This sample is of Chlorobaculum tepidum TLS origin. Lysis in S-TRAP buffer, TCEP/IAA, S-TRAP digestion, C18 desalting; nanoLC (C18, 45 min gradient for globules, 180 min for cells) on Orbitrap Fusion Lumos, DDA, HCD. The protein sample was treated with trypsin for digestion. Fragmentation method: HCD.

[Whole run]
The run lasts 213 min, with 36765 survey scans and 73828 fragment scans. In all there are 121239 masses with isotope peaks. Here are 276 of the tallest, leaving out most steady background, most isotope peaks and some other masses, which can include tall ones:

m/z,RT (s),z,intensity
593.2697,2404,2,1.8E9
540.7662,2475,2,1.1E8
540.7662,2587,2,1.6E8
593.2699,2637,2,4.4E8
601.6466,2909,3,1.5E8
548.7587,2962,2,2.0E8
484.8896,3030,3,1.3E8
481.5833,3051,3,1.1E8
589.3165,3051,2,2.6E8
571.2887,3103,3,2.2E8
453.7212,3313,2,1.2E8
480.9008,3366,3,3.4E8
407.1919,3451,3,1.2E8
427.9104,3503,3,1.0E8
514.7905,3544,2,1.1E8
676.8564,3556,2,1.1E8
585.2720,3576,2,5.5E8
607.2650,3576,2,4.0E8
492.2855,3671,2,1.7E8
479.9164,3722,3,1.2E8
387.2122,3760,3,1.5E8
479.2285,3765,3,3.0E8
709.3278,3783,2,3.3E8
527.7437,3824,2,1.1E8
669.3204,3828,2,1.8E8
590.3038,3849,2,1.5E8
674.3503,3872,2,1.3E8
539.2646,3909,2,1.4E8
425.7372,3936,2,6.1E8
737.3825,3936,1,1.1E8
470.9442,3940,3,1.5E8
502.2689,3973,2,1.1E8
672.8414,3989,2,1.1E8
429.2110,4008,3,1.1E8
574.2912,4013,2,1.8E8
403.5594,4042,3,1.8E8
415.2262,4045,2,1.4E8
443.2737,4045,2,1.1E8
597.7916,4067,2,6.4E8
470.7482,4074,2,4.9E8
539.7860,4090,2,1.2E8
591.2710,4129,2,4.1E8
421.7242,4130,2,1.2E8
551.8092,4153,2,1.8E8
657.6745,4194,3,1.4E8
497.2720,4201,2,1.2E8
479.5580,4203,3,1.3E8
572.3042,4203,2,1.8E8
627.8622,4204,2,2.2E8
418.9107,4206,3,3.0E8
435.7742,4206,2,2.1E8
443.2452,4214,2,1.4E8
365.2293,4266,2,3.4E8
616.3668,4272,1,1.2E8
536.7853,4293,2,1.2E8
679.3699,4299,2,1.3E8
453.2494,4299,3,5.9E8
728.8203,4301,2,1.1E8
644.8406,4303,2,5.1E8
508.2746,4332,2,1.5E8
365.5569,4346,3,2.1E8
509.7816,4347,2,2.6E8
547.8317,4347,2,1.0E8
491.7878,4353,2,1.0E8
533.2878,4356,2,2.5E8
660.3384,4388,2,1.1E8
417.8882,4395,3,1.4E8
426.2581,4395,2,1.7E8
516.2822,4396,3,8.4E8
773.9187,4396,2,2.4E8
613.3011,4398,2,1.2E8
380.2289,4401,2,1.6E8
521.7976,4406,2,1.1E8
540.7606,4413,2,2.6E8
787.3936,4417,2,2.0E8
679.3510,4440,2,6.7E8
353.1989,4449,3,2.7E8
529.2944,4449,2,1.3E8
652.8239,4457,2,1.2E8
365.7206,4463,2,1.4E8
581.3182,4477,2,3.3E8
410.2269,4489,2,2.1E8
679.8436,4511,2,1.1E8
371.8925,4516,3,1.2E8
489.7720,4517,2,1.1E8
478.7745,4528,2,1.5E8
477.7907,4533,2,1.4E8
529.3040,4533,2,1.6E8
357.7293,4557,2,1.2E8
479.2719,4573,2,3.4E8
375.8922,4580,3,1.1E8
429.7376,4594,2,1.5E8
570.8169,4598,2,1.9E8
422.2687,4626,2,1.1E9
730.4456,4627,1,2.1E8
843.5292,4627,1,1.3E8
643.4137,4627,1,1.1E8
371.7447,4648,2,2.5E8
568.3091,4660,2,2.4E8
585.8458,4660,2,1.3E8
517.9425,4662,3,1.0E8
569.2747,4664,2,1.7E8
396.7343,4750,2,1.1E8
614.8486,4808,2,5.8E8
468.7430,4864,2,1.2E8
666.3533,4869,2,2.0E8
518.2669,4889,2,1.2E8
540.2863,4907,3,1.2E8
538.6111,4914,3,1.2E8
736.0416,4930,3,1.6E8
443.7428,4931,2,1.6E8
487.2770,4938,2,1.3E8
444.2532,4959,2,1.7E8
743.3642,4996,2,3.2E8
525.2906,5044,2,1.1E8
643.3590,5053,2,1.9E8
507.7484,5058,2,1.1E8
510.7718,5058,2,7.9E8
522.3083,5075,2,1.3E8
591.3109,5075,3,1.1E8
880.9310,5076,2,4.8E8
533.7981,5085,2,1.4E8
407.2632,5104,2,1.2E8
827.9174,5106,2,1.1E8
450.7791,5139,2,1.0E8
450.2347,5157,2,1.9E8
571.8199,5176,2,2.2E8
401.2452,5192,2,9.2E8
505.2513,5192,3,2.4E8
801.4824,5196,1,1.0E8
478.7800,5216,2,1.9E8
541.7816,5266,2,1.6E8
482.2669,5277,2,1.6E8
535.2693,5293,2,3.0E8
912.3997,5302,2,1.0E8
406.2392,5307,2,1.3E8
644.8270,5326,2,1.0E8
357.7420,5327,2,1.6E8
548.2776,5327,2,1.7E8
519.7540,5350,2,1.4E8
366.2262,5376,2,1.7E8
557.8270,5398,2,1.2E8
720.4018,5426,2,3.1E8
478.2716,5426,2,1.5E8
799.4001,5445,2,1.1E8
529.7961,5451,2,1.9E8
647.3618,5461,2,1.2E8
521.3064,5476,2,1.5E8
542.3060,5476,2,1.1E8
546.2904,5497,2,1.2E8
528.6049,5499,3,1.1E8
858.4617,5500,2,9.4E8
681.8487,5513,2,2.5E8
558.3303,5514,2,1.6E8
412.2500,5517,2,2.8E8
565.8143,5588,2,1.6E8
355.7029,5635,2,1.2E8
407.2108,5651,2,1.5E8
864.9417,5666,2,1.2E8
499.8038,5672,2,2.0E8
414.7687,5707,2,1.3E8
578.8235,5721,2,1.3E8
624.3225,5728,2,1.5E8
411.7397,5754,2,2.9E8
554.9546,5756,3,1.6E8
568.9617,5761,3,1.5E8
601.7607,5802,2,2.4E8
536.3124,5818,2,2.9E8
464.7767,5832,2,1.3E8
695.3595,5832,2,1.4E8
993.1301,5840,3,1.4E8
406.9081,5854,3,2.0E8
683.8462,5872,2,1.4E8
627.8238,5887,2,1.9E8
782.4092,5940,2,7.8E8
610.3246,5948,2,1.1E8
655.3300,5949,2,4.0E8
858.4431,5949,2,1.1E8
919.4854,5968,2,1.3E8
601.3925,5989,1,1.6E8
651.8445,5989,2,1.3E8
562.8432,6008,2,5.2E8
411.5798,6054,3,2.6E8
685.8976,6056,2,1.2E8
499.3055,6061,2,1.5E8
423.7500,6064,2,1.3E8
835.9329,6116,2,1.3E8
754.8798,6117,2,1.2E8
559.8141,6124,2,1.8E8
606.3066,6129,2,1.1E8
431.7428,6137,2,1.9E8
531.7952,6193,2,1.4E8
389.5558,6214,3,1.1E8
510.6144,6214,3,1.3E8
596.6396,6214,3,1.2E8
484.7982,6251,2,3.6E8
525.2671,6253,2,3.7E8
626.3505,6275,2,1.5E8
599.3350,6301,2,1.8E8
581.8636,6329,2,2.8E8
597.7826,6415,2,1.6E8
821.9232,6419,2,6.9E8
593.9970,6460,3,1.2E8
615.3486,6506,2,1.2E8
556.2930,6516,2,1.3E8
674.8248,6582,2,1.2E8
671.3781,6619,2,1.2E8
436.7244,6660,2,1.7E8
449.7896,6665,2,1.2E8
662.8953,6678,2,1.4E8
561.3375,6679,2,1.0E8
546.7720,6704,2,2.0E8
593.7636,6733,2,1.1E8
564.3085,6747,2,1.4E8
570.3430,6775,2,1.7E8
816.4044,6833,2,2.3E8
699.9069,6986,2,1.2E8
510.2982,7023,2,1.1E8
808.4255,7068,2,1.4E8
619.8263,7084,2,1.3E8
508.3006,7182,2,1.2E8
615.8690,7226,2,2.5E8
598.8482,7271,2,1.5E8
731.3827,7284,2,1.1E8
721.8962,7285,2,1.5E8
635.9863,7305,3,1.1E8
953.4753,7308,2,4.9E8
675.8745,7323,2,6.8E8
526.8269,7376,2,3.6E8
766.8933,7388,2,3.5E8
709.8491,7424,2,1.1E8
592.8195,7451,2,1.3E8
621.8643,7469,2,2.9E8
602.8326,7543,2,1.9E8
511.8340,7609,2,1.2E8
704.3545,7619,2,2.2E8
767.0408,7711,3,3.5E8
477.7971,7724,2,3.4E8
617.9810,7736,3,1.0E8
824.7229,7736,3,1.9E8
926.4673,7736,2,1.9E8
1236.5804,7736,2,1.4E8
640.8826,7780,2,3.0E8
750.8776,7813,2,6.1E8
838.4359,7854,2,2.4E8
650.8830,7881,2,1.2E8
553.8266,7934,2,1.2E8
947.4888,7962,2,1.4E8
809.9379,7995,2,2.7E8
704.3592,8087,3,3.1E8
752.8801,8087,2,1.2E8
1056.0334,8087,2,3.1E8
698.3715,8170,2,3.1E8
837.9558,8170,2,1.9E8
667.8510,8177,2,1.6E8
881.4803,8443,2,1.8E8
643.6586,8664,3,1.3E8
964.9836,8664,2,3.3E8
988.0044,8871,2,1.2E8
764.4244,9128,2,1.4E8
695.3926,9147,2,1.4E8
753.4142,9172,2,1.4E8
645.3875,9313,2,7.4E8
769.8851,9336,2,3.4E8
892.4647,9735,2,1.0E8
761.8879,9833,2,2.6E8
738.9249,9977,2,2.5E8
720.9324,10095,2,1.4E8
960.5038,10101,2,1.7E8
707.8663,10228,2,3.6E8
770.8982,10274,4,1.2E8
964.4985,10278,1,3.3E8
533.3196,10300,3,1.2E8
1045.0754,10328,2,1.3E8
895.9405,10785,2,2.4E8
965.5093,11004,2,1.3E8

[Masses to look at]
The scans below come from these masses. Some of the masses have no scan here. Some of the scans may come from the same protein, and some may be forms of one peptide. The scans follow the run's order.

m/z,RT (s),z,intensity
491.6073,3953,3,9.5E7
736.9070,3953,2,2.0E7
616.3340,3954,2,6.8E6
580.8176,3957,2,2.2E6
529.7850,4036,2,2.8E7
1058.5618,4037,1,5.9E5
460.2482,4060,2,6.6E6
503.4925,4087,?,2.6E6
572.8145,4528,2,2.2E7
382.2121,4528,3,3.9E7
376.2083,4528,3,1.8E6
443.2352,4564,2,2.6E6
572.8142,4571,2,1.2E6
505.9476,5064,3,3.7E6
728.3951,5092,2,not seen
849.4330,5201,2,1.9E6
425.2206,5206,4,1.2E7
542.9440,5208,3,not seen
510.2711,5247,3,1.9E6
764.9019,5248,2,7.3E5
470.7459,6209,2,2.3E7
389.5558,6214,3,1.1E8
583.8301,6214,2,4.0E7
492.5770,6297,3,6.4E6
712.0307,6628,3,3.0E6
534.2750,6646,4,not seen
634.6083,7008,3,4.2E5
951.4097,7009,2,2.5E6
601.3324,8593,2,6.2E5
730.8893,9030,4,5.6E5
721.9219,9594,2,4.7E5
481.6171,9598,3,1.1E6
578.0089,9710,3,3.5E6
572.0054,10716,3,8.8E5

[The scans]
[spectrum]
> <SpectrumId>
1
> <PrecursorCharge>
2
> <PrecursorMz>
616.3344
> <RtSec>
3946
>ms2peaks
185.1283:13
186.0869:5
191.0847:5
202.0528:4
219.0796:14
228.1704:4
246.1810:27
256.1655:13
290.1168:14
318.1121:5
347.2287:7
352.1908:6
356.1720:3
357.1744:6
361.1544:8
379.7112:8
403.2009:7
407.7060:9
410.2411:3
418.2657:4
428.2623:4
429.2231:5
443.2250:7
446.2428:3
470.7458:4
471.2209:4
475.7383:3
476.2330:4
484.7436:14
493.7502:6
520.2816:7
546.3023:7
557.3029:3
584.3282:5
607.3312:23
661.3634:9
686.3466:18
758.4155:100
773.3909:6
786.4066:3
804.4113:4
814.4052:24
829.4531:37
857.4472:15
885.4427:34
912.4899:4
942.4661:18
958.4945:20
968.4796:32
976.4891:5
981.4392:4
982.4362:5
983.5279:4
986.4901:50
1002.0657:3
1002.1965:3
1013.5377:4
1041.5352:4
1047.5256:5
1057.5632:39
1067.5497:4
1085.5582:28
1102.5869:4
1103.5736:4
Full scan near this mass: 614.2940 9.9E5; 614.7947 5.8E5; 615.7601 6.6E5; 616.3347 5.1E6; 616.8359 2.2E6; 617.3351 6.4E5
Leading candidate: ASLREEQATVK (confident)
From: Probable chaperone protein ClpB 1 (clpB1, Q8KG79)
Ions assigned:
| m/z | ion |
|---|---|
| 986.49 | b9 |
| 1057.56 | a10 |
| 885.44 | b8 |
| 968.48 | b9-H2O |
| 1085.56 | b10 |
| 246.18 | y2 |
| 814.41 | b7 |
| 607.33 | parent-H2O²⁺ |
| 958.49 | a9 |
| 686.35 | b6 |
| 857.45 | a8 |
| 484.74 | b9-H2O²⁺ |
| 407.71 | b7²⁺ |
| 443.23 | b8²⁺ |
| 347.23 | y3 |
| 493.75 | b9²⁺ |
| 1067.55 | b10-H2O |
| 804.41 | y7 |
| 418.27 | y4 |
| 428.26 | b4 |
| 228.17 | y2-H2O |
| 786.41 | y7-H2O |
| 557.30 | b5 |

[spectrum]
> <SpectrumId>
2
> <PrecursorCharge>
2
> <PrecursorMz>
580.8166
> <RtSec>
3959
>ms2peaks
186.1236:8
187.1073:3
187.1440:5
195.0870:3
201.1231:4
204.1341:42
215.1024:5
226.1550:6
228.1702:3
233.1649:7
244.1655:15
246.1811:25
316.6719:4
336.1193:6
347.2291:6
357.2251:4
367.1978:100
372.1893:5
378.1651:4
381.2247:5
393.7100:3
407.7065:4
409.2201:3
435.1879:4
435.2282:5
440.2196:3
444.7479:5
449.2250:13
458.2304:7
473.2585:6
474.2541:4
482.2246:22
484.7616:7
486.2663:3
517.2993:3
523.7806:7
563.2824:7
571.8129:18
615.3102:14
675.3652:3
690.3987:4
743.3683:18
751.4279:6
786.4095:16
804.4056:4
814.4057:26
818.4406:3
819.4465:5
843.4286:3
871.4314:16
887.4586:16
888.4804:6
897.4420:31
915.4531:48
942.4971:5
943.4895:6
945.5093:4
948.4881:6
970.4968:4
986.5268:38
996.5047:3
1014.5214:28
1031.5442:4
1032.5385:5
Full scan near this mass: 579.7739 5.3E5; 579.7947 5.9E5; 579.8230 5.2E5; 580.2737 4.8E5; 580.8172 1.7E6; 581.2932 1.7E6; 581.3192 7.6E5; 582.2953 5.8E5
Against scan 1, the neutral mass is about 71.04 Da lighter. The peaks in common include scan 1's y2, y3 and y7. Shifted by that mass, divided by the ion's charge: that scan's b4 to 357.23 (b3 here), b5 to 486.27 (b4 here), b6 to 615.31 (b5 here), b7 to 743.37 (b6 here), b7²⁺ to 372.19 (b6²⁺ here).
Leading candidate: SLREEQATVK (confident)
From: Probable chaperone protein ClpB 1 (clpB1, Q8KG79)
Ions assigned:
| m/z | ion |
|---|---|
| 915.45 | b8 |
| 986.53 | a9 |
| 897.44 | b8-H2O |
| 1014.52 | b9 |
| 814.41 | b7 |
| 246.18 | y2 |
| 571.81 | parent-H2O²⁺ |
| 743.37 | b6 |
| 786.41 | a7 |
| 887.46 | a8 |
| 615.31 | b5 |
| 449.23 | b8-H2O²⁺ |
| 458.23 | b8²⁺ |
| 943.49 | y8-NH3 |
| 347.23 | y3 |
| 942.50 | y8-H2O |
| 372.19 | b6²⁺ |
| 357.23 | b3 |
| 804.41 | y7 |
| 407.71 | b7²⁺ |
| 201.12 | b2 |
| 675.37 | y6 |
| 996.50 | b9-H2O |
| 486.27 | b4 |
| 228.17 | y2-H2O |

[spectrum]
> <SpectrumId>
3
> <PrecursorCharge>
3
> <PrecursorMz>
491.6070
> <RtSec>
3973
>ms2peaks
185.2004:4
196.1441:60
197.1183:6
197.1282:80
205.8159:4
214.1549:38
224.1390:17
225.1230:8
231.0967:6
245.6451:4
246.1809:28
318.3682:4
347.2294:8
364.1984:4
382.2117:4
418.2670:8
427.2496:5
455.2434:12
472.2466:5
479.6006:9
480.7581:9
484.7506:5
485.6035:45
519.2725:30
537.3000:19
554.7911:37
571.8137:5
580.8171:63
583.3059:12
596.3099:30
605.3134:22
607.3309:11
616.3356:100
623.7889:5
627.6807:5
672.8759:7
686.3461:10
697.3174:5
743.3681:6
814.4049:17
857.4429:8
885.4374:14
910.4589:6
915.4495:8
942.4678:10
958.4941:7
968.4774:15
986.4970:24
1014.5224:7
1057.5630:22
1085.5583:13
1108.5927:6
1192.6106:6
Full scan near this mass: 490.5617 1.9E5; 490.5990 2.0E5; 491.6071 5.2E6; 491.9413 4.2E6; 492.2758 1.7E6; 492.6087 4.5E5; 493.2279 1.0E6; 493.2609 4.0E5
Against scan 1, this peptide measures about 241.14 Da heavier. The two peak together, so the shorter may have broken off the longer in the ion source. Shared peaks include that scan's y2, y3 and y4.
Leading candidate: QIASLREEQATVK (confident)
From: Probable chaperone protein ClpB 1 (clpB1, Q8KG79)
Ions assigned:
| m/z | ion |
|---|---|
| 616.34 | y11²⁺ |
| 580.82 | y10²⁺ |
| 485.60 | parent-H2O³⁺ |
| 214.15 | a2 |
| 554.79 | b10-H2O²⁺ |
| 519.27 | b9-H2O²⁺ |
| 246.18 | y2 |
| 605.31 | b11-H2O²⁺ |
| 537.30 | y9²⁺ |
| 224.14 | b2-H2O |
| 455.24 | b8-H2O²⁺ |
| 607.33 | y11-H2O²⁺ |
| 480.76 | y8²⁺ |
| 347.23 | y3 |
| 418.27 | y4 |
| 225.12 | b2-NH3 |
| 672.88 | y12²⁺ |
| 910.46 | b8-NH3 |
| 571.81 | y10-H2O²⁺ |
| 472.25 | y8-NH3²⁺ |
| 382.21 | b4-H2O |

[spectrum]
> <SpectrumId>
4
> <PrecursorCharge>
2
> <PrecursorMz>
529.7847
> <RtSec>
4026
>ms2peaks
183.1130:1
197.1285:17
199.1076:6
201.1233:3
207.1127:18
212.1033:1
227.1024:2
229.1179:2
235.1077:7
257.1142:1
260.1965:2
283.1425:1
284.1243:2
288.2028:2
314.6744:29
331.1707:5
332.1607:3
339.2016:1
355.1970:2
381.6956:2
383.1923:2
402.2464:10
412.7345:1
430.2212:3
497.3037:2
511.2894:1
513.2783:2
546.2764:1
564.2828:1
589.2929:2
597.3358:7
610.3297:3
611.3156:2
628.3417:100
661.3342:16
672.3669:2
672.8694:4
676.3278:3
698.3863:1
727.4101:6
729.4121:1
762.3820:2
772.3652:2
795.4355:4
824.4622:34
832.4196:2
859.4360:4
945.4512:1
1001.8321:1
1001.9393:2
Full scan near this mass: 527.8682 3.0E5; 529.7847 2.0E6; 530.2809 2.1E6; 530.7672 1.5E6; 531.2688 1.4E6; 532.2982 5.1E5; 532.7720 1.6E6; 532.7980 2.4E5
Leading candidate: YAPVPEGVAR (probable)
From: dITP/XTP pyrophosphatase (CT0330, Q8KFJ6)
Ions assigned:
| m/z | ion |
|---|---|
| 628.34 | y6 |
| 824.46 | y8 |
| 314.67 | y6²⁺ |
| 207.11 | a2 |
| 197.13 | int. PV |
| 402.25 | y4 |
| 235.11 | b2 |
| 199.11 | int. PE-CO |
| 727.41 | y7 |
| 332.16 | b3 |
| 610.33 | y6-H2O |
| 611.32 | y6-NH3 |
| 227.10 | int. PE |
| 383.19 | int. VPEG |
| 513.28 | y5-H2O |
| 284.12 | int. PEG |
| 412.73 | y8²⁺ |
Another precursor seems to contribute: LSPTPEM[+15.9949]IR, 2+, precursor 530.28. Ions: b2 201.12, y2 288.20, y4 564.28, y5 661.33, y6 762.38, y7 859.44

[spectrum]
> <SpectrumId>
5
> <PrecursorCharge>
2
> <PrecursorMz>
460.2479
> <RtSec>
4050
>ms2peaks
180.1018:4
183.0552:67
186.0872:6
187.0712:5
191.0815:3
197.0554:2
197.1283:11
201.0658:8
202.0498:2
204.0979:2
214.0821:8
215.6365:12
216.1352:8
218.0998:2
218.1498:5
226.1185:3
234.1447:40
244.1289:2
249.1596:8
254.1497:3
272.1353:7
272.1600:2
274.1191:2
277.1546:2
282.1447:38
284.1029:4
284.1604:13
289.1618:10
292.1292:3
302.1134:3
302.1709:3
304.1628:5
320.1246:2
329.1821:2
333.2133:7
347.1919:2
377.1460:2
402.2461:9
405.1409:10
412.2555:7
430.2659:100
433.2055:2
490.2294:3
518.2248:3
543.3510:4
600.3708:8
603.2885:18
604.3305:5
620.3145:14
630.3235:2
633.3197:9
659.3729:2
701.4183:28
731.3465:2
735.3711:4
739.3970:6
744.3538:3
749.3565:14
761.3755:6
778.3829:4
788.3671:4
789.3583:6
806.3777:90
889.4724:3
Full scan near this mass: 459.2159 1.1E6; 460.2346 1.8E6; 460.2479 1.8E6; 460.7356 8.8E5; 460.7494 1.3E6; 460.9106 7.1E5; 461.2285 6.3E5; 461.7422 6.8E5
Leading candidate: W[+31.9898]TGIPVSK (probable)
From: Probable chaperone protein ClpB 1 (clpB1, Q8KG79)
Ions assigned:
| m/z | ion |
|---|---|
| 430.27 | y4 |
| 234.14 | y2 |
| 701.42 | y7 |
| 284.16 | int. PVS |
| 215.64 | y4²⁺ |
| 600.37 | y6 |
| 216.14 | y2-H2O |
| 412.26 | y4-H2O |
| 333.21 | y3 |
| 543.35 | y5 |
| 292.13 | a2 |
| 254.15 | int. TGI-H2O |
| 490.23 | b4 |
| 302.11 | b2-H2O |
| 191.08 | a1 |
| 272.16 | int. TGI |
| 377.15 | b3 |
| 320.12 | b2 |

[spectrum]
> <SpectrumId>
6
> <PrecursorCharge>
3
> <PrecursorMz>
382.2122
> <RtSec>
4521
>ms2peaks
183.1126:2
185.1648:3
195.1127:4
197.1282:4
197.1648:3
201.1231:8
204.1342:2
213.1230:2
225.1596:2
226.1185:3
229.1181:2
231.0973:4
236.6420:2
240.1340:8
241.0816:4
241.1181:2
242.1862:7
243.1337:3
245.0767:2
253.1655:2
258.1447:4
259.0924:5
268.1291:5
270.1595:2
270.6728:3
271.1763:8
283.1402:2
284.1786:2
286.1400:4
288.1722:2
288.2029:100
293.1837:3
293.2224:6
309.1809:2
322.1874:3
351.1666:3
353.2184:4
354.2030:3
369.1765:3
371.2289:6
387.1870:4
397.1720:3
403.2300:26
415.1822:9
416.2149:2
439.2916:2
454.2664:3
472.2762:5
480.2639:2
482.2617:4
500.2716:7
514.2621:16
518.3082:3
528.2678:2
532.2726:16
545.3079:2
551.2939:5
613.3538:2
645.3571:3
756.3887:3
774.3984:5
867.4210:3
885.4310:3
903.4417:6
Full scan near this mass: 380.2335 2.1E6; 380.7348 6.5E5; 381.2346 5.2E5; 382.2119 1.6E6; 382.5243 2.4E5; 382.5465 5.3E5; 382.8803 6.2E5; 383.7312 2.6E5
Leading candidate: LKEELEDLR (confident)
From: Probable chaperone protein ClpB 1 (clpB1, Q8KG79)
Ions assigned:
| m/z | ion |
|---|---|
| 288.20 | y2 |
| 403.23 | y3 |
| 532.27 | y4 |
| 514.26 | y4-H2O |
| 201.12 | int. DL-CO |
| 271.18 | y2-NH3 |
| 240.13 | int. KE-H2O |
| 500.27 | b4 |
| 242.19 | b2 |
| 371.23 | b3 |
| 903.44 | y7 |
| 259.09 | int. EE |
| 472.28 | a4 |
| 774.40 | y6 |
| 231.10 | int. EE-CO |
| 241.08 | int. EE-H2O |
| 482.26 | b4-H2O |
| 387.19 | int. KEE |
| 353.22 | b3-H2O |
| 258.14 | int. KE |
| 645.36 | y5 |
| 756.39 | y6-H2O |
| 354.20 | b3-NH3 |
| 885.43 | y7-H2O |
| 369.18 | int. KEE-H2O |
| 243.13 | int. EL |
| 229.12 | int. DL |
| 245.08 | int. ED |
| 225.16 | b2-NH3 |
| 613.35 | b5 |

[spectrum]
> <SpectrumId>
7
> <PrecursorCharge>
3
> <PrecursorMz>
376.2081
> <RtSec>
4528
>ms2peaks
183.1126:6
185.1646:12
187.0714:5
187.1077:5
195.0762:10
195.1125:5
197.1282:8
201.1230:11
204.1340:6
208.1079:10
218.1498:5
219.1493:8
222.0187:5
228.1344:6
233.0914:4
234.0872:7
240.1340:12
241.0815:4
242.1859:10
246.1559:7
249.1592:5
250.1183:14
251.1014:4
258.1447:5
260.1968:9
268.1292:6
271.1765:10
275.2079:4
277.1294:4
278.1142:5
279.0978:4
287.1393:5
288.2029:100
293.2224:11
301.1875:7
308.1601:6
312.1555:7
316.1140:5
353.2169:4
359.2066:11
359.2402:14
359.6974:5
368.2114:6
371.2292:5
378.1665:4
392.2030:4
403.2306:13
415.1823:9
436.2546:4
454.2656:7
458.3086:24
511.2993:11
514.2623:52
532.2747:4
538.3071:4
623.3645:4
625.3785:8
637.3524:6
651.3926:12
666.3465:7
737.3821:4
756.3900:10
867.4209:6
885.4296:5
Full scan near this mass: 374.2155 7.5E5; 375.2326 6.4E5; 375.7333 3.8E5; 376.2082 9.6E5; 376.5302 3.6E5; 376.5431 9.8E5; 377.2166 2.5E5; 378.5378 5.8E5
Relative to scan 6, the neutral mass is about 18.01 Da lighter. Recurring here: scan 6's b2, b3, y2, y3 and y4. Shifted by that mass: scan 6's y6 to 756.39, y7 to 885.43.
Leading candidate: LKEE[-18.0106]LEDLR (possible); or LKEELE[-18.0106]DLR (unlikely)
From: Probable chaperone protein ClpB 1 (clpB1, Q8KG79)
Ions assigned (first sequence):
| m/z | ion |
|---|---|
| 288.20 | y2 |
| 514.26 | y4-H2O |
| 403.23 | y3 |
| 756.39 | y6 |
| 271.18 | y2-NH3 |
| 242.19 | b2 |
| 867.42 | y7-H2O |
| 885.43 | y7 |
| 371.23 | b3 |
| 532.27 | y4 |
| 353.22 | b3-H2O |

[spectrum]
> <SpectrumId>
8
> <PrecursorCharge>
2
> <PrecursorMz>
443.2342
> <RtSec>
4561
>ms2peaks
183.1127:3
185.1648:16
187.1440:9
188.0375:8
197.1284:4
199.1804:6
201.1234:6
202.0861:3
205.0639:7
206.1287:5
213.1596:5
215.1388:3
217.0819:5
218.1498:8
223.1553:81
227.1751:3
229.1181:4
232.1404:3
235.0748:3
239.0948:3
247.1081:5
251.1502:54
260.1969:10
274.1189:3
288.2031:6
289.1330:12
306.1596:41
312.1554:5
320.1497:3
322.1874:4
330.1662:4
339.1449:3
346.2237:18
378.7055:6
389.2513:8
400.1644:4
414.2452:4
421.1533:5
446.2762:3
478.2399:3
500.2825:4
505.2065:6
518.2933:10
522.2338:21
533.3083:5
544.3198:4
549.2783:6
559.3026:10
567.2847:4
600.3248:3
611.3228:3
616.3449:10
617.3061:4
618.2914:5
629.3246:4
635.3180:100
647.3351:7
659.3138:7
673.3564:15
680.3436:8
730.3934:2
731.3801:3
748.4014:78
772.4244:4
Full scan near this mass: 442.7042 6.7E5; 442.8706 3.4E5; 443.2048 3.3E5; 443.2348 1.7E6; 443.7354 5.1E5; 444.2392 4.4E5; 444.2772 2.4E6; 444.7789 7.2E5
Leading candidate: HLLSEMR (confident)
From: dITP/XTP pyrophosphatase (CT0330, Q8KFJ6)
Ions assigned:
| m/z | ion |
|---|---|
| 635.32 | y5 |
| 223.16 | a2 |
| 748.40 | y6 |
| 251.15 | b2 |
| 306.16 | y2 |
| 522.23 | y4 |
| 346.22 | b3-H2O |
| 289.13 | y2-NH3 |
| 199.18 | int. LL-CO |
| 201.12 | int. LS |
| 505.21 | y4-NH3 |
| 217.08 | int. SE |
| 312.16 | int. LSE-H2O |
| 618.29 | y5-NH3 |
| 617.31 | y5-H2O |
| 330.17 | int. LSE |
| 227.18 | int. LL |
| 183.11 | int. LS-H2O |
| 731.38 | y6-NH3 |
| 730.39 | y6-H2O |
Another precursor seems to contribute: ALHSGTLEETIR, 3+, precursor 442.90. Ions: y2 288.20, b3 322.19, y3 389.25, y4 518.29, b6 567.28, y5 647.34

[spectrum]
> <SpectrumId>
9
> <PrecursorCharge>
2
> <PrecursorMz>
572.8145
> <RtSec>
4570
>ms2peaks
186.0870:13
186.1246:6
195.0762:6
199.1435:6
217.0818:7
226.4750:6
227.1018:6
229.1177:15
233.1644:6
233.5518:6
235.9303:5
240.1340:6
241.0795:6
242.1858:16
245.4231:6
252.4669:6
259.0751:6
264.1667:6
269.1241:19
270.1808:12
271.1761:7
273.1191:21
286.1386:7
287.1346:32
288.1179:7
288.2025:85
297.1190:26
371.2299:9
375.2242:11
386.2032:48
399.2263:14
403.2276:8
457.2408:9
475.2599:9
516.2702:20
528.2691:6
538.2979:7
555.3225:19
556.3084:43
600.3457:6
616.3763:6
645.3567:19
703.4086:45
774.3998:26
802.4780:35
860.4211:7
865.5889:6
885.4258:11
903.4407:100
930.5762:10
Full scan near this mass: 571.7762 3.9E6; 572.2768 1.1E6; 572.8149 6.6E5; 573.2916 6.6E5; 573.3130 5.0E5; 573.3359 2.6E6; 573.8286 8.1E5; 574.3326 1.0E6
Same neutral mass as scan 6, at another charge. The peaks in common include that scan's b2, b3, y2, y3, y5, y6 and y7.
Leading candidate: LKEELEDLR (confident)
From: Probable chaperone protein ClpB 1 (clpB1, Q8KG79)
Ions assigned:
| m/z | ion |
|---|---|
| 903.44 | y7 |
| 288.20 | y2 |
| 386.20 | y3-NH3 |
| 774.40 | y6 |
| 516.27 | y8²⁺ |
| 645.36 | y5 |
| 242.19 | b2 |
| 229.12 | int. DL |
| 885.43 | y7-H2O |
| 371.23 | b3 |
| 403.23 | y3 |
| 271.18 | y2-NH3 |

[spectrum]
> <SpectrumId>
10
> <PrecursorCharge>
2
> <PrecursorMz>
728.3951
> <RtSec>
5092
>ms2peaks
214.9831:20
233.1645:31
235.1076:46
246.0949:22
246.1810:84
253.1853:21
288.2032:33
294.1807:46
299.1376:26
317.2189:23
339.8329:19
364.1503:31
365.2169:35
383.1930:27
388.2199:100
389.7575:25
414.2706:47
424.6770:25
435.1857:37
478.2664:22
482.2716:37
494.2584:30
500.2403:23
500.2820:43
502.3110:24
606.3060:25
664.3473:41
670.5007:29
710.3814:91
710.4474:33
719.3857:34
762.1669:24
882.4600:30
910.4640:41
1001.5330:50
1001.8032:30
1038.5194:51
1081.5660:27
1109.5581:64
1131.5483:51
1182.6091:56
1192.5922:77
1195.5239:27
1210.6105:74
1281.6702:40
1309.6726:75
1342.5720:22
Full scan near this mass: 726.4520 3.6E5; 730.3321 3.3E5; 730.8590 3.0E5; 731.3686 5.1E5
Compared with scan 1, the neutral mass is about 224.12 Da heavier. Shared peaks include scan 1's y2. Moved by the same mass: that scan's b6 to 910.46 (b8 here), b7 to 1038.52 (b9 here), b8 to 1109.56 (b10 here), b9 to 1210.61 (b11 here), b10 to 1309.67 (b12 here).
Leading candidate: [-17.0265]-QIASLREEQATVK (confident)
From: Probable chaperone protein ClpB 1 (clpB1, Q8KG79)
Ions assigned:
| m/z | ion |
|---|---|
| 246.18 | y2 |
| 1192.59 | b11-H2O |
| 1309.67 | b12 |
| 1210.61 | b11 |
| 1109.56 | b10 |
| 1182.61 | a11 |
| 1038.52 | b9 |
| 910.46 | b8 |
| 719.39 | parent-H2O²⁺ |
| 383.19 | b4 |
| 1081.57 | a10 |
| 478.27 | b5-H2O |

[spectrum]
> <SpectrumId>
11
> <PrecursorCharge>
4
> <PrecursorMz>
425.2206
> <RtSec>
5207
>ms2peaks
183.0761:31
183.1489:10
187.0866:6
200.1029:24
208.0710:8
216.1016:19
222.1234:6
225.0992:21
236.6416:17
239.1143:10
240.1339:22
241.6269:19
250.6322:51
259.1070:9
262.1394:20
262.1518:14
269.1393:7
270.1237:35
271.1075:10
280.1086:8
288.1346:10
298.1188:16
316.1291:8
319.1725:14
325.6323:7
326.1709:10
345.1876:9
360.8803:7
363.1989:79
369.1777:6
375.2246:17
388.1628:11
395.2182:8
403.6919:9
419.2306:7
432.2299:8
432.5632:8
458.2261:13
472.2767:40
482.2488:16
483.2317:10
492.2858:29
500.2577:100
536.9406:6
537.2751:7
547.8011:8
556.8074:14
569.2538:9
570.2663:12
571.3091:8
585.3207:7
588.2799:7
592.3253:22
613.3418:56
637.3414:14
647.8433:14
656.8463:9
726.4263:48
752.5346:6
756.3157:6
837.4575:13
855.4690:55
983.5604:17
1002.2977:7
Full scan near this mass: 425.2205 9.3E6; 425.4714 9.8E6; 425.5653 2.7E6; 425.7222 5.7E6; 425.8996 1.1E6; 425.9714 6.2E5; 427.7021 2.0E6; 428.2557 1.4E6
Leading candidate: AQWEAEKELIHTSR (confident)
From: Probable chaperone protein ClpB 1 (clpB1, Q8KG79)
Ions assigned:
| m/z | ion |
|---|---|
| 500.26 | y4 |
| 363.20 | y3 |
| 613.34 | y5 |
| 855.47 | y7 |
| 250.63 | y4²⁺ |
| 726.43 | y6 |
| 183.08 | b2-NH3 |
| 492.29 | y8²⁺ |
| 200.10 | b2 |
| 592.33 | y10²⁺ |
| 241.63 | y4-H2O²⁺ |
| 983.56 | y8 |
| 298.12 | int. WE-H2O |
| 482.25 | y4-H2O |
| 262.15 | y2 |
| 556.81 | y9²⁺ |
| 647.84 | y11-H2O²⁺ |
| 837.46 | y7-H2O |
| 458.23 | int. EAEK |
| 239.11 | int. HT |
| 483.23 | y4-NH3 |
| 288.13 | int. WE-CO |
| 345.19 | y3-H2O |
| 656.85 | y11²⁺ |
| 547.80 | y9-H2O²⁺ |
| 316.13 | int. WE |
| 395.22 | y10³⁺ |
| 419.23 | y7-H2O²⁺ |

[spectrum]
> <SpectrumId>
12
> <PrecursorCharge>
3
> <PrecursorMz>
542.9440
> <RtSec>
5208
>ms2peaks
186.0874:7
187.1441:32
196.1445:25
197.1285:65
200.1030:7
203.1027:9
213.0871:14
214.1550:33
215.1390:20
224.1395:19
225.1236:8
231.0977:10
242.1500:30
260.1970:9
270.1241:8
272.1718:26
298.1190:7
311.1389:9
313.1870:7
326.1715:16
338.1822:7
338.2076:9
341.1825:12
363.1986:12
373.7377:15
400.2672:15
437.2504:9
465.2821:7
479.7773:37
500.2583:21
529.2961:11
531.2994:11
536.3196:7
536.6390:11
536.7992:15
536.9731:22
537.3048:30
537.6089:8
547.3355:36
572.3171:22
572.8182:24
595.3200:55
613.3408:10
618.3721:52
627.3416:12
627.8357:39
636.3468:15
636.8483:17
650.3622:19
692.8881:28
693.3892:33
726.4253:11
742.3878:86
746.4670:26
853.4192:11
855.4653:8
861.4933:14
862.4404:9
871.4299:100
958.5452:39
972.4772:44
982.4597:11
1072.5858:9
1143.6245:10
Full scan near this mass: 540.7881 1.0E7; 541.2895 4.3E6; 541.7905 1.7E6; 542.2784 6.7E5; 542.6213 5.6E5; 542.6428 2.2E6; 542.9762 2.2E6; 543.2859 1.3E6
Relative to scan 11, this peptide measures about 71.04 Da lighter. The peaks in common include that scan's y3, y4, y5, y6 and y7.
Leading candidate: QWEAEKELIHTSR (possible)
From: Probable chaperone protein ClpB 1 (clpB1, Q8KG79), if the peptide is right
Ions assigned:
| m/z | ion |
|---|---|
| 500.26 | y4 |
| 363.20 | y3 |
| 726.43 | y6 |
| 613.34 | y5 |
| 855.47 | y7 |
| 298.12 | b2-NH3 |

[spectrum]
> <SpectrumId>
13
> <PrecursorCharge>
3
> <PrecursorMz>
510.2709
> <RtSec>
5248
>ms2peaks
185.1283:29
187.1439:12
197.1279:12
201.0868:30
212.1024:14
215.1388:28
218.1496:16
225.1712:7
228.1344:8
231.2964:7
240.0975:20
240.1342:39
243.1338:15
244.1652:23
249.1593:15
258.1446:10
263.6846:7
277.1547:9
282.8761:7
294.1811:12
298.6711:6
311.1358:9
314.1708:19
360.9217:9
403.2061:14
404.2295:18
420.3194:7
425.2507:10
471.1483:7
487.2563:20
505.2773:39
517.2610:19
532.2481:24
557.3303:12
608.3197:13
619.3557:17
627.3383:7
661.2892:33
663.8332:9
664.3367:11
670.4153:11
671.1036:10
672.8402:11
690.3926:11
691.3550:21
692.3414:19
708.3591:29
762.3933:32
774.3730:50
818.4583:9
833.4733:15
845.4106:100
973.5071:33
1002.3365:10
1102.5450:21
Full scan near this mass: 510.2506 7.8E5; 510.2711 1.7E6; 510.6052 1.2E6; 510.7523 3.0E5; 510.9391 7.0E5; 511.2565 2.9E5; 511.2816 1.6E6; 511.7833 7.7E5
Leading candidate: IAEIEKALEENNR (confident)
From: Probable chaperone protein ClpB 1 (clpB1, Q8KG79)
Ions assigned:
| m/z | ion |
|---|---|
| 845.41 | y7 |
| 774.37 | y6 |
| 240.13 | int. EK-H2O |
| 661.29 | y5 |
| 973.51 | y8 |
| 201.09 | int. AE |
| 185.13 | b2 |
| 708.36 | y12²⁺ |
| 215.14 | int. EI-CO |
| 532.25 | y4 |
| 1102.55 | y9 |
| 487.26 | y8²⁺ |
| 314.17 | b3 |
| 243.13 | int. EI |
| 403.21 | y3 |
| 608.32 | y10²⁺ |
| 664.34 | y11-H2O²⁺ 13C |
| 672.84 | y11²⁺ |
| 258.14 | int. EK |
| 663.83 | y11-H2O²⁺ |
Another precursor seems to contribute: EQAWTWAK, 2+, precursor 510.25. Ions: y2 218.15, y3 404.23, y4 505.28, y5 691.36, y6 762.39

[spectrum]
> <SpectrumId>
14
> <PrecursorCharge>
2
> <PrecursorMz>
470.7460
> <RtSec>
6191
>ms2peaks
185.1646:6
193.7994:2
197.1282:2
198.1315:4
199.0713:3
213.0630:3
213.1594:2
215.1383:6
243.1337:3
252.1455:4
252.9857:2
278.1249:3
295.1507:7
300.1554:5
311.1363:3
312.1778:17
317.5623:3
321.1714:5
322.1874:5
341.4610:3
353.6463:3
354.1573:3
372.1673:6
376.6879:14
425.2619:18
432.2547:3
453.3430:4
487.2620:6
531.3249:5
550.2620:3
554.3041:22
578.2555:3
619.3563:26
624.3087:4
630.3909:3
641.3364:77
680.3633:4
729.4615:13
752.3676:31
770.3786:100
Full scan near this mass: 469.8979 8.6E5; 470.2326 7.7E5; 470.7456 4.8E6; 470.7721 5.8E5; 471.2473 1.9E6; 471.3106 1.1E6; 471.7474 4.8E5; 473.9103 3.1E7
Leading candidate: GIESELHR (confident)
From: Probable chaperone protein ClpB 1 (clpB1, Q8KG79)
Ions assigned:
| m/z | ion |
|---|---|
| 770.38 | y6 |
| 641.34 | y5 |
| 752.37 | y6-H2O |
| 554.30 | y4 |
| 425.26 | y3 |
| 312.18 | y2 |
| 376.69 | y6-H2O²⁺ |
| 295.15 | y2-NH3 |
| 215.14 | int. IE-CO |
| 321.17 | y5²⁺ |
| 300.16 | b3 |
| 624.31 | y5-NH3 |
| 243.13 | int. IE |

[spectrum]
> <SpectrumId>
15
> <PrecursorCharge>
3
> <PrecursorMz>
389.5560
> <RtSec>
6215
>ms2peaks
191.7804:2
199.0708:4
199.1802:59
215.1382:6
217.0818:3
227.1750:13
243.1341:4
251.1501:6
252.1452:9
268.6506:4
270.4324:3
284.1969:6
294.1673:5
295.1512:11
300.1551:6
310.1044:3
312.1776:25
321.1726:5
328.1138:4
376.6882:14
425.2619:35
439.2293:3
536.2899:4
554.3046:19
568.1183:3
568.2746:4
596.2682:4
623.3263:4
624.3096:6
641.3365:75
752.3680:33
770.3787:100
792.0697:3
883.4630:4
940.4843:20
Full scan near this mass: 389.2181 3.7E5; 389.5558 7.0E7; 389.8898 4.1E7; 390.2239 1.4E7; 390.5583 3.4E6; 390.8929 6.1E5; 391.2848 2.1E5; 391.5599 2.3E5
Compared with scan 14, this peptide measures about 226.17 Da heavier. Recurring here: that scan's y2, y3, y4, y5, y5²⁺ and y6.
Leading candidate: LLGIESELHR (confident)
From: Probable chaperone protein ClpB 1 (clpB1, Q8KG79)
Ions assigned:
| m/z | ion |
|---|---|
| 770.38 | y6 |
| 641.34 | y5 |
| 199.18 | a2 |
| 425.26 | y3 |
| 752.37 | y6-H2O |
| 312.18 | y2 |
| 940.48 | y8 |
| 554.30 | y4 |
| 376.69 | y6-H2O²⁺ |
| 227.18 | b2 |
| 295.15 | y2-NH3 |
| 284.20 | b3 |
| 624.31 | y5-NH3 |
| 300.16 | int. GIE |
| 251.15 | int. LH |
| 215.14 | int. IE-CO |
| 321.17 | y5²⁺ |
| 294.17 | y2-H2O |
| 268.65 | y4-H2O²⁺ |
| 883.46 | y7 |
| 243.13 | int. IE |
| 623.33 | y5-H2O |
| 536.29 | y4-H2O |
| 199.07 | int. ES-H2O |
| 217.08 | int. ES |

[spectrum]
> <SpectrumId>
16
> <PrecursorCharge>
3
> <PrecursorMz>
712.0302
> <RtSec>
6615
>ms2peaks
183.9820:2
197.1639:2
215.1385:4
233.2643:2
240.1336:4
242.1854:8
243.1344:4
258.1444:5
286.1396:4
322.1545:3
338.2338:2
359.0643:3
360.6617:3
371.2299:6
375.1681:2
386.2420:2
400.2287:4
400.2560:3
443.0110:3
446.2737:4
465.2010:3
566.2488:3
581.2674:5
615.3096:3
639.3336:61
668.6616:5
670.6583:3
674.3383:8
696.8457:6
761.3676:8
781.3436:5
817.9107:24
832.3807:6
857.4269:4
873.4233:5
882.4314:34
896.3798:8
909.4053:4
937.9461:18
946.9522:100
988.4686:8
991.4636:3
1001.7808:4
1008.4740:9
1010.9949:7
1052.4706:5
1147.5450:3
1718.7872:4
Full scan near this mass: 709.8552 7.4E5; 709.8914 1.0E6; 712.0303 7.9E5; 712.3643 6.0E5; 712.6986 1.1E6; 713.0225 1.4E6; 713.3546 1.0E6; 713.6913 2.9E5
Against scan 9, the neutral mass is about 989.45 Da heavier. Shared peaks include scan 9's b2 and b3. Moved by the same mass, divided by the ion's charge: scan 9's y8²⁺ to 1010.99 (y16²⁺ here).
Leading candidate: LKEELEDLRVQAENYER (confident)
From: Probable chaperone protein ClpB 1 (clpB1, Q8KG79)
Ions assigned:
| m/z | ion |
|---|---|
| 946.95 | y15²⁺ |
| 639.33 | y10²⁺ |
| 882.43 | y14²⁺ |
| 817.91 | y13²⁺ |
| 937.95 | y15-H2O²⁺ |
| 1008.47 | y8 |
| 761.37 | y12²⁺ |
| 674.34 | y16³⁺ |
| 242.19 | b2 |
| 1010.99 | y16²⁺ |
| 371.23 | b3 |
| 696.85 | y11²⁺ |
| 781.34 | y6 |
| 581.27 | y4 |
| 258.14 | int. KE |
| 873.42 | y14-H2O²⁺ |
| 857.43 | b7 |
| 909.41 | y7 |
| 240.13 | int. KE-H2O |
| 243.13 | int. EL |
| 215.14 | int. EL-CO |
| 1147.55 | y9-NH3 |

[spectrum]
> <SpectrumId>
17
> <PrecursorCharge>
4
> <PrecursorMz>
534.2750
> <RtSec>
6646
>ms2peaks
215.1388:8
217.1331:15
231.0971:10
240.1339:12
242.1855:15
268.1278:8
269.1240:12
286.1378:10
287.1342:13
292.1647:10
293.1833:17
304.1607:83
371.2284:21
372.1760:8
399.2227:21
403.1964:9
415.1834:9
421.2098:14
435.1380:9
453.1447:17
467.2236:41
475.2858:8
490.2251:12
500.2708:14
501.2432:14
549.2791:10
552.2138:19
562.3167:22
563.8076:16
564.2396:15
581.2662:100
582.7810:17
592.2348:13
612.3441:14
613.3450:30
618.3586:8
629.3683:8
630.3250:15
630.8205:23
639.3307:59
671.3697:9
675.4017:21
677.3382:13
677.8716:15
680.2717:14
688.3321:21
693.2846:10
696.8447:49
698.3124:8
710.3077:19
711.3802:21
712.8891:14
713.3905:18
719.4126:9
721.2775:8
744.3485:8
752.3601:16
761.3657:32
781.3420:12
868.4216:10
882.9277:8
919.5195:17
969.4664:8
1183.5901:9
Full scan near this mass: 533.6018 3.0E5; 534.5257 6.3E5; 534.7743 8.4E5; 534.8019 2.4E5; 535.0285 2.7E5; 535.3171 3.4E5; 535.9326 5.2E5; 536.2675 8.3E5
Same neutral mass as scan 16, at another charge. The peaks in common include that scan's b2, b3, y4, y6, y10²⁺, y11²⁺ and y12²⁺.
Leading candidate: LKEELEDLRVQAENYER (confident)
From: Probable chaperone protein ClpB 1 (clpB1, Q8KG79)
Ions assigned:
| m/z | ion |
|---|---|
| 581.27 | y4 |
| 304.16 | y2 |
| 639.33 | y10²⁺ |
| 696.84 | y11²⁺ |
| 467.22 | y3 |
| 761.37 | y12²⁺ |
| 630.82 | y10-NH3²⁺ |
| 688.33 | y11-NH3²⁺ |
| 371.23 | b3 |
| 710.31 | y5 |
| 713.39 | b12²⁺ 13C |
| 563.81 | b9²⁺ |
| 752.36 | y12-H2O²⁺ |
| 564.24 | y4-NH3 |
| 630.33 | y10-H2O²⁺ |
| 242.19 | b2 |
| 500.27 | b4 |
| 712.89 | b12²⁺ |
| 287.13 | y2-NH3 |
| 781.34 | y6 |
| 693.28 | y5-NH3 |
| 372.18 | int. EEL |

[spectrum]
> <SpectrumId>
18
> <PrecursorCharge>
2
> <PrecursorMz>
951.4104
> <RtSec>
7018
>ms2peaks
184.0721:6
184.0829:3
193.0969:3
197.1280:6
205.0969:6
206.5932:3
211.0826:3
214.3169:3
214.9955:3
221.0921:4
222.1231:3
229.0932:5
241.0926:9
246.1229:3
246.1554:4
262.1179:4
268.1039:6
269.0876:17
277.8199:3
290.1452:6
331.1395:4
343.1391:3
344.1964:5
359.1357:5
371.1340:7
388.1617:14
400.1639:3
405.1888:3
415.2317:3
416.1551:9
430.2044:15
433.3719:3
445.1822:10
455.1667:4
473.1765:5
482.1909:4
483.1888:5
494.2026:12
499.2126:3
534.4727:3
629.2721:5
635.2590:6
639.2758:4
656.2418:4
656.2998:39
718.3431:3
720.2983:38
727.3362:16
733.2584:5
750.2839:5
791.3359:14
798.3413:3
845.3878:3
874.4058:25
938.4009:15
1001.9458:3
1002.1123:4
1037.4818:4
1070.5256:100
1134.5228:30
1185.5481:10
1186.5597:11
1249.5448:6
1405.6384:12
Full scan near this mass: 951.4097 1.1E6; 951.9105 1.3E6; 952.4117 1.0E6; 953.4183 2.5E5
Leading candidate: GNGGFGYDPVFAPEGM[+15.9949]DR (confident)
From: dITP/XTP pyrophosphatase (CT0330, Q8KFJ6)
Ions assigned:
| m/z | ion |
|---|---|
| 1070.53 | y10-CH4SO |
| 656.30 | y6-CH4SO |
| 720.30 | y6 |
| 1134.52 | y10 |
| 874.41 | y8-CH4SO |
| 269.09 | b4-NH3 |
| 727.34 | y7-CH4SO |
| 938.40 | y8 |
| 430.20 | y4-CH4SO |
| 791.34 | y7 |
| 494.20 | y4 |
| 1405.64 | y13-CH4SO |
| 1186.56 | y11-CH4SO 13C |
| 1185.55 | y11-CH4SO |
| 416.16 | b5-NH3 |
| 290.15 | y2 |
| 268.10 | b4-H2O |
| 635.26 | b7-H2O |
| 1249.54 | y11 |
| 229.09 | b3 |
| 483.19 | int. FGYD |
| 473.18 | b6-NH3 |
| 344.20 | int. PVF |
| 750.28 | b8-H2O |
| 1037.48 | y9 |
| 262.12 | int. GGF |
| 415.23 | int. PVFA |
| 211.08 | b3-H2O |

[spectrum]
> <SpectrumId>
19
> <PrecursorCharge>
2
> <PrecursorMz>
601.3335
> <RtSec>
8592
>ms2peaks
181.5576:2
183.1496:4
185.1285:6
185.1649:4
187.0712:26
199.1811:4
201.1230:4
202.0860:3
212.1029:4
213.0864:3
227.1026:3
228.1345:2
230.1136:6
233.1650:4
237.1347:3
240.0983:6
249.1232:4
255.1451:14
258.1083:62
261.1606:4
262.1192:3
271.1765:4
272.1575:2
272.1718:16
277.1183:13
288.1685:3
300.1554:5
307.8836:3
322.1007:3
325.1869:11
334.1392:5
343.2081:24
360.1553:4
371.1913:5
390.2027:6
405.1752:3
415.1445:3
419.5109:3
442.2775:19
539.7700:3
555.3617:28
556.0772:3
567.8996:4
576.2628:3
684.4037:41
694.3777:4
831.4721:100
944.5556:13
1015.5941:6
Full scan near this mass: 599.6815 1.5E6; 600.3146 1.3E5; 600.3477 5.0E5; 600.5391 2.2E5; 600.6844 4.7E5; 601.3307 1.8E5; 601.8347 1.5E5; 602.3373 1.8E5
Leading candidate: ADAIFELVAPR (confident)
From: dITP/XTP pyrophosphatase (CT0330, Q8KFJ6)
Ions assigned:
| m/z | ion |
|---|---|
| 831.47 | y7 |
| 258.11 | b3 |
| 684.40 | y6 |
| 555.36 | y5 |
| 187.07 | b2 |
| 343.21 | y3 |
| 442.28 | y4 |
| 272.17 | y2 |
| 255.15 | y2-NH3 |
| 277.12 | int. FE |
| 944.56 | y8 |
| 185.13 | int. AI |
| 390.20 | int. IFE |
| 1015.59 | y9 |
| 240.10 | b3-H2O |
| 230.11 | a3 |
| 300.16 | int. DAI |
| 371.19 | b4 |
| 233.17 | int. IF-CO |
| 261.16 | int. IF |
| 249.12 | int. FE-CO |

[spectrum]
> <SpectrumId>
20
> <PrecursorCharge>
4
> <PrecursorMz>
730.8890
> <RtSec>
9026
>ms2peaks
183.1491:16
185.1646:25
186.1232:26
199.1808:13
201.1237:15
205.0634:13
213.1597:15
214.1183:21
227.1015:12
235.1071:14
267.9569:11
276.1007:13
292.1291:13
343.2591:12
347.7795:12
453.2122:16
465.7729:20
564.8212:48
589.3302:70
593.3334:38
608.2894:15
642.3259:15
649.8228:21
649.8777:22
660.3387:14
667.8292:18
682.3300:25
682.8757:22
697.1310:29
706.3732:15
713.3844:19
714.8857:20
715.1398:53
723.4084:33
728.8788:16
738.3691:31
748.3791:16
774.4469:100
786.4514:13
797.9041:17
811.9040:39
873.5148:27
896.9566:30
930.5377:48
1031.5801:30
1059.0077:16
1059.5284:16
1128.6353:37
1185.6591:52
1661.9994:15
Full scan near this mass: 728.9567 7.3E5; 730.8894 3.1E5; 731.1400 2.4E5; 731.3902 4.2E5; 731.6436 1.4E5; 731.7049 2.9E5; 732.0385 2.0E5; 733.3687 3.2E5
Leading candidate: AGM[+15.9949]GDEKRPIGSFIFLGPTGVGKTELAR (probable)
From: Probable chaperone protein ClpB 1 (clpB1, Q8KG79)
Ions assigned:
| m/z | ion |
|---|---|
| 774.45 | y7 |
| 589.33 | y5 |
| 715.14 | parent-CH4SO⁴⁺ 13C |
| 1185.66 | y12 |
| 564.82 | y11²⁺ |
| 930.54 | y9 |
| 811.90 | b15²⁺ |
| 593.33 | y12²⁺ |
| 1128.64 | y11 |
| 723.41 | y14²⁺ |
| 738.37 | b14²⁺ |
| 1031.58 | y10 |
| 896.96 | b17²⁺ |
| 873.51 | y8 |
| 186.12 | int. GK |
| 649.88 | y13²⁺ |
| 214.12 | int. GVG |
| 714.89 | parent-CH4SO⁴⁺ |
| 465.77 | y9²⁺ |
| 608.29 | b12²⁺ |
| 235.11 | int. SF |
| 205.06 | int. GM[+15.9949] |
| 276.10 | b3 |
| 292.13 | int. GSF |

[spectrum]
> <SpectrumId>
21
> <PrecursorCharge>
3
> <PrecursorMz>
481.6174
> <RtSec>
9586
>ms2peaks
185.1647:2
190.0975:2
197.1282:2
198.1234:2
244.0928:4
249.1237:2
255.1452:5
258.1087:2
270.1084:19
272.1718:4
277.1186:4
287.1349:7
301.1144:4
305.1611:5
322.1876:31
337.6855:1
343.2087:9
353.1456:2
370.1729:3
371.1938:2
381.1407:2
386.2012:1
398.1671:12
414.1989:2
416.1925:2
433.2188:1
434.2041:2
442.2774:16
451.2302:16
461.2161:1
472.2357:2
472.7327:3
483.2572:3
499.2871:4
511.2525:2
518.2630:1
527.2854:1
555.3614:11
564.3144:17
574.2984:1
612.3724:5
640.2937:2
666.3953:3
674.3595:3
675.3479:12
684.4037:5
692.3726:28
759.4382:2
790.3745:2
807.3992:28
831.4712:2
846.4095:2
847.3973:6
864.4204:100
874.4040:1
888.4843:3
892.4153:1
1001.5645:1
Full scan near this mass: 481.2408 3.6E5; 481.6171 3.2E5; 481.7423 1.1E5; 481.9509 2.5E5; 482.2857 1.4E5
Relative to scan 19, the neutral mass is about 241.18 Da heavier. Recurring here: scan 19's y2, y3, y4, y5, y6 and y7. Moved by the same mass: that scan's b3 to 499.29 (b5 here), b4 to 612.37 (b6 here).
Leading candidate: LKADAIFELVAPR (confident)
From: dITP/XTP pyrophosphatase (CT0330, Q8KFJ6)
Ions assigned:
| m/z | ion |
|---|---|
| 442.28 | y4 |
| 555.36 | y5 |
| 343.21 | y3 |
| 684.40 | y6 |
| 255.15 | y2-NH3 |
| 612.37 | b6 |
| 499.29 | b5 |
| 272.17 | y2 |
| 888.48 | b8 |
| 666.40 | y6-H2O |
| 831.47 | y7 |
| 759.44 | b7 |
| 1001.56 | b9 |

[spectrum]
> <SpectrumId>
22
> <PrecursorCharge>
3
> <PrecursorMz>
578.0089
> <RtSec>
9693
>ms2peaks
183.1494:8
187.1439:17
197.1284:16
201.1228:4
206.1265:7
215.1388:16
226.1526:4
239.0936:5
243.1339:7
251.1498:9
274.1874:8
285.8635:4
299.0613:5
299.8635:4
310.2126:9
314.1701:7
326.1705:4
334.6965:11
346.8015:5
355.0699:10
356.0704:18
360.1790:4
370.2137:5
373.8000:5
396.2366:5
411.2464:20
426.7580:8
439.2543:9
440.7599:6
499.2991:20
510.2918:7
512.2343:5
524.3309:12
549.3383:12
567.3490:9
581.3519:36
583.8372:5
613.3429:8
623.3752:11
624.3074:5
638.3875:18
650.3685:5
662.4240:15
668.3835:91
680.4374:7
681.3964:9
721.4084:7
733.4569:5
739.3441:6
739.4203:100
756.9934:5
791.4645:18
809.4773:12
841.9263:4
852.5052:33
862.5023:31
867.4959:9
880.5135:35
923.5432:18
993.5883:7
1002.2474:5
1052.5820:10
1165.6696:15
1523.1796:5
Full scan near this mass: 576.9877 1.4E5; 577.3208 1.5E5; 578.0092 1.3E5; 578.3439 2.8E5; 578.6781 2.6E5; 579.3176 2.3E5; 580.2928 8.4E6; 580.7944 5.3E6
Leading candidate: ELKPVLEALASGIHVR (confident)
From: dITP/XTP pyrophosphatase (CT0330, Q8KFJ6)
Ions assigned:
| m/z | ion |
|---|---|
| 739.42 | y7 |
| 668.38 | y6 |
| 581.35 | y5 |
| 880.51 | b8 |
| 852.51 | y8 |
| 862.50 | b8-H2O |
| 411.25 | y3 |
| 791.46 | b7-H2O |
| 923.54 | y9 |
| 197.13 | int. PV |
| 215.14 | a2 |
| 662.42 | b6-H2O |
| 1165.67 | y11 |
| 809.48 | b7 |
| 549.34 | b5-H2O |
| 524.33 | y4 |
| 623.38 | int. PVLEAL |
| 334.70 | y6²⁺ |
| 1052.58 | y10 |
| 310.21 | int. PVL |
| 681.40 | y13²⁺ |
| 251.15 | int. IH |
| 567.35 | b5 |
| 439.25 | int. PVLE |
| 426.76 | y8²⁺ |
| 274.19 | y2 |
| 680.44 | b6 |
| 721.41 | y7-H2O |
| 243.13 | b2 |
| 510.29 | int. PVLEA |
| 206.13 | y3²⁺ |
| 314.17 | int. LEA |
| 440.76 | b8²⁺ |
| 650.37 | y6-H2O |
| 370.21 | y7²⁺ |
| 396.24 | b7-H2O²⁺ |

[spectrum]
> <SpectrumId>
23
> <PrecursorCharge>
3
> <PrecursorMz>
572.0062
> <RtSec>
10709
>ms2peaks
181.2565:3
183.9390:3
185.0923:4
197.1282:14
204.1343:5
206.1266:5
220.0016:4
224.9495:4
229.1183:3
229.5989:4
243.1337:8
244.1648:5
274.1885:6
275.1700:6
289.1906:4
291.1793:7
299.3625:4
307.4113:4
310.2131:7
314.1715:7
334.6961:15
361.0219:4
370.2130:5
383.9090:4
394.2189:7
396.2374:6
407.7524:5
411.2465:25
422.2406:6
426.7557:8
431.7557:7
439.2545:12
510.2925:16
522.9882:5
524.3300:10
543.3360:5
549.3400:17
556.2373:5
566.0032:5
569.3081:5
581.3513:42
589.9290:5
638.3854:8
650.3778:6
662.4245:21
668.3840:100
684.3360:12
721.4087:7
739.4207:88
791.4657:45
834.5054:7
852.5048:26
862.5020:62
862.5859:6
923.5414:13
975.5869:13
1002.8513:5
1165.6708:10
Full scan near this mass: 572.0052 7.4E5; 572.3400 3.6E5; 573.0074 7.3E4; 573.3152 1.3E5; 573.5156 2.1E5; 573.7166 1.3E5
Relative to scan 22, the neutral mass is about 18.01 Da lighter. The peaks in common include that scan's y6, y6²⁺, y7, y7²⁺, y8, y8²⁺, y9 and y11. Moved by the same mass, divided by the ion's charge: that scan's b5 to 549.34, b6 to 662.42, b7 to 791.47, b8 to 862.50, b8²⁺ to 431.76.
Leading candidate: [-18.0106]-ELKPVLEALASGIHVR (likely)
From: dITP/XTP pyrophosphatase (CT0330, Q8KFJ6), if the peptide is right
Ions assigned:
| m/z | ion |
|---|---|
| 668.38 | y6 |
| 739.42 | y7 |
| 862.50 | b8 |
| 791.47 | b7 |
| 581.35 | y5 |
| 852.50 | y8 |
| 411.25 | y3 |
| 662.42 | b6 |
| 549.34 | b5 |
| 510.29 | int. PVLEA |
| 334.70 | y6²⁺ |
| 197.13 | a2 |
| 975.59 | b9 |
| 923.54 | y9 |
| 439.25 | int. PVLE |
| 524.33 | y4 |
| 1165.67 | y11 |
| 243.13 | int. LE |
| 426.76 | y8²⁺ |
| 291.18 | y5²⁺ |
| 310.21 | int. PVL |
| 394.22 | y3-NH3 |
| 314.17 | int. LEA |
| 834.51 | a8 |
| 721.41 | y7-H2O |
| 431.76 | b8²⁺ |
| 396.24 | b7²⁺ |
| 275.17 | b5²⁺ |
| 650.38 | y6-H2O |
| 274.19 | y2 |
| 370.21 | y7²⁺ |
| 206.13 | y3²⁺ |
| 566.00 | parent-H2O³⁺ |

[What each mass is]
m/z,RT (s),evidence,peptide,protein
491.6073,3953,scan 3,QIASLREEQATVK,clpB1
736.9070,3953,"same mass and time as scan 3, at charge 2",QIASLREEQATVK,clpB1
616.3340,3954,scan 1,ASLREEQATVK,clpB1
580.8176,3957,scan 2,SLREEQATVK,clpB1
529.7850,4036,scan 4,YAPVPEGVAR,CT0330
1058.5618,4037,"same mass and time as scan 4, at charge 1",YAPVPEGVAR,CT0330
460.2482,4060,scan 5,W[+31.9898]TGIPVSK,clpB1
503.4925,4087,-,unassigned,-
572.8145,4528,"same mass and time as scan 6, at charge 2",LKEELEDLR,clpB1
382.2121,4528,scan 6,LKEELEDLR,clpB1
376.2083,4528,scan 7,LKEE[-18.0106]LEDLR (site uncertain),clpB1
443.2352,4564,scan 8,HLLSEMR,CT0330
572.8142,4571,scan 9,LKEELEDLR,clpB1
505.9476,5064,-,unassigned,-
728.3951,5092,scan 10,[-17.0265]-QIASLREEQATVK,clpB1
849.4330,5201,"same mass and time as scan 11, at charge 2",AQWEAEKELIHTSR,clpB1
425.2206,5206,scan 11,AQWEAEKELIHTSR,clpB1
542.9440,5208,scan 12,QWEAEKELIHTSR (uncertain),"clpB1, if the peptide is right"
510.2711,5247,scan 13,IAEIEKALEENNR,clpB1
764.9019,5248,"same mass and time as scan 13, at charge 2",IAEIEKALEENNR,clpB1
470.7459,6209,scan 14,GIESELHR,clpB1
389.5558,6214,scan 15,LLGIESELHR,clpB1
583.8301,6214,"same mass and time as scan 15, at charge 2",LLGIESELHR,clpB1
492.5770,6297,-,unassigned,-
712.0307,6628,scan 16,LKEELEDLRVQAENYER,clpB1
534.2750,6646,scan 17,LKEELEDLRVQAENYER,clpB1
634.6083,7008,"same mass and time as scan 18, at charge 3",GNGGFGYDPVFAPEGM[+15.9949]DR,CT0330
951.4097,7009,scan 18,GNGGFGYDPVFAPEGM[+15.9949]DR,CT0330
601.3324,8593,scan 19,ADAIFELVAPR,CT0330
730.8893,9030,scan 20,AGM[+15.9949]GDEKRPIGSFIFLGPTGVGKTELAR,clpB1
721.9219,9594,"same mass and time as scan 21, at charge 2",LKADAIFELVAPR,CT0330
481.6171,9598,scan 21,LKADAIFELVAPR,CT0330
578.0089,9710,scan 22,ELKPVLEALASGIHVR,CT0330
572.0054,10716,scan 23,[-18.0106]-ELKPVLEALASGIHVR (uncertain),"CT0330, if the peptide is right"

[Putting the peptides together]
- Scans 1, 2, 3, 5, 6, 7, 9, 10, 11, 13, 14, 15, 16, 17 and 20: 11 peptides of Probable chaperone protein ClpB 1 (clpB1, Q8KG79). These scans cover residues 16-42, 44-60, 75-87, 116-123, 132-141 and 162-189 of its 438 residues. Scan 12 may belong here too.
- Scans 4, 8, 18, 19, 21 and 22: 6 peptides of dITP/XTP pyrophosphatase (CT0330, Q8KFJ6). These scans cover residues 22-37, 61-73, 102-111, 119-125 and 172-189 of its 226 residues. Scan 23 may belong here too.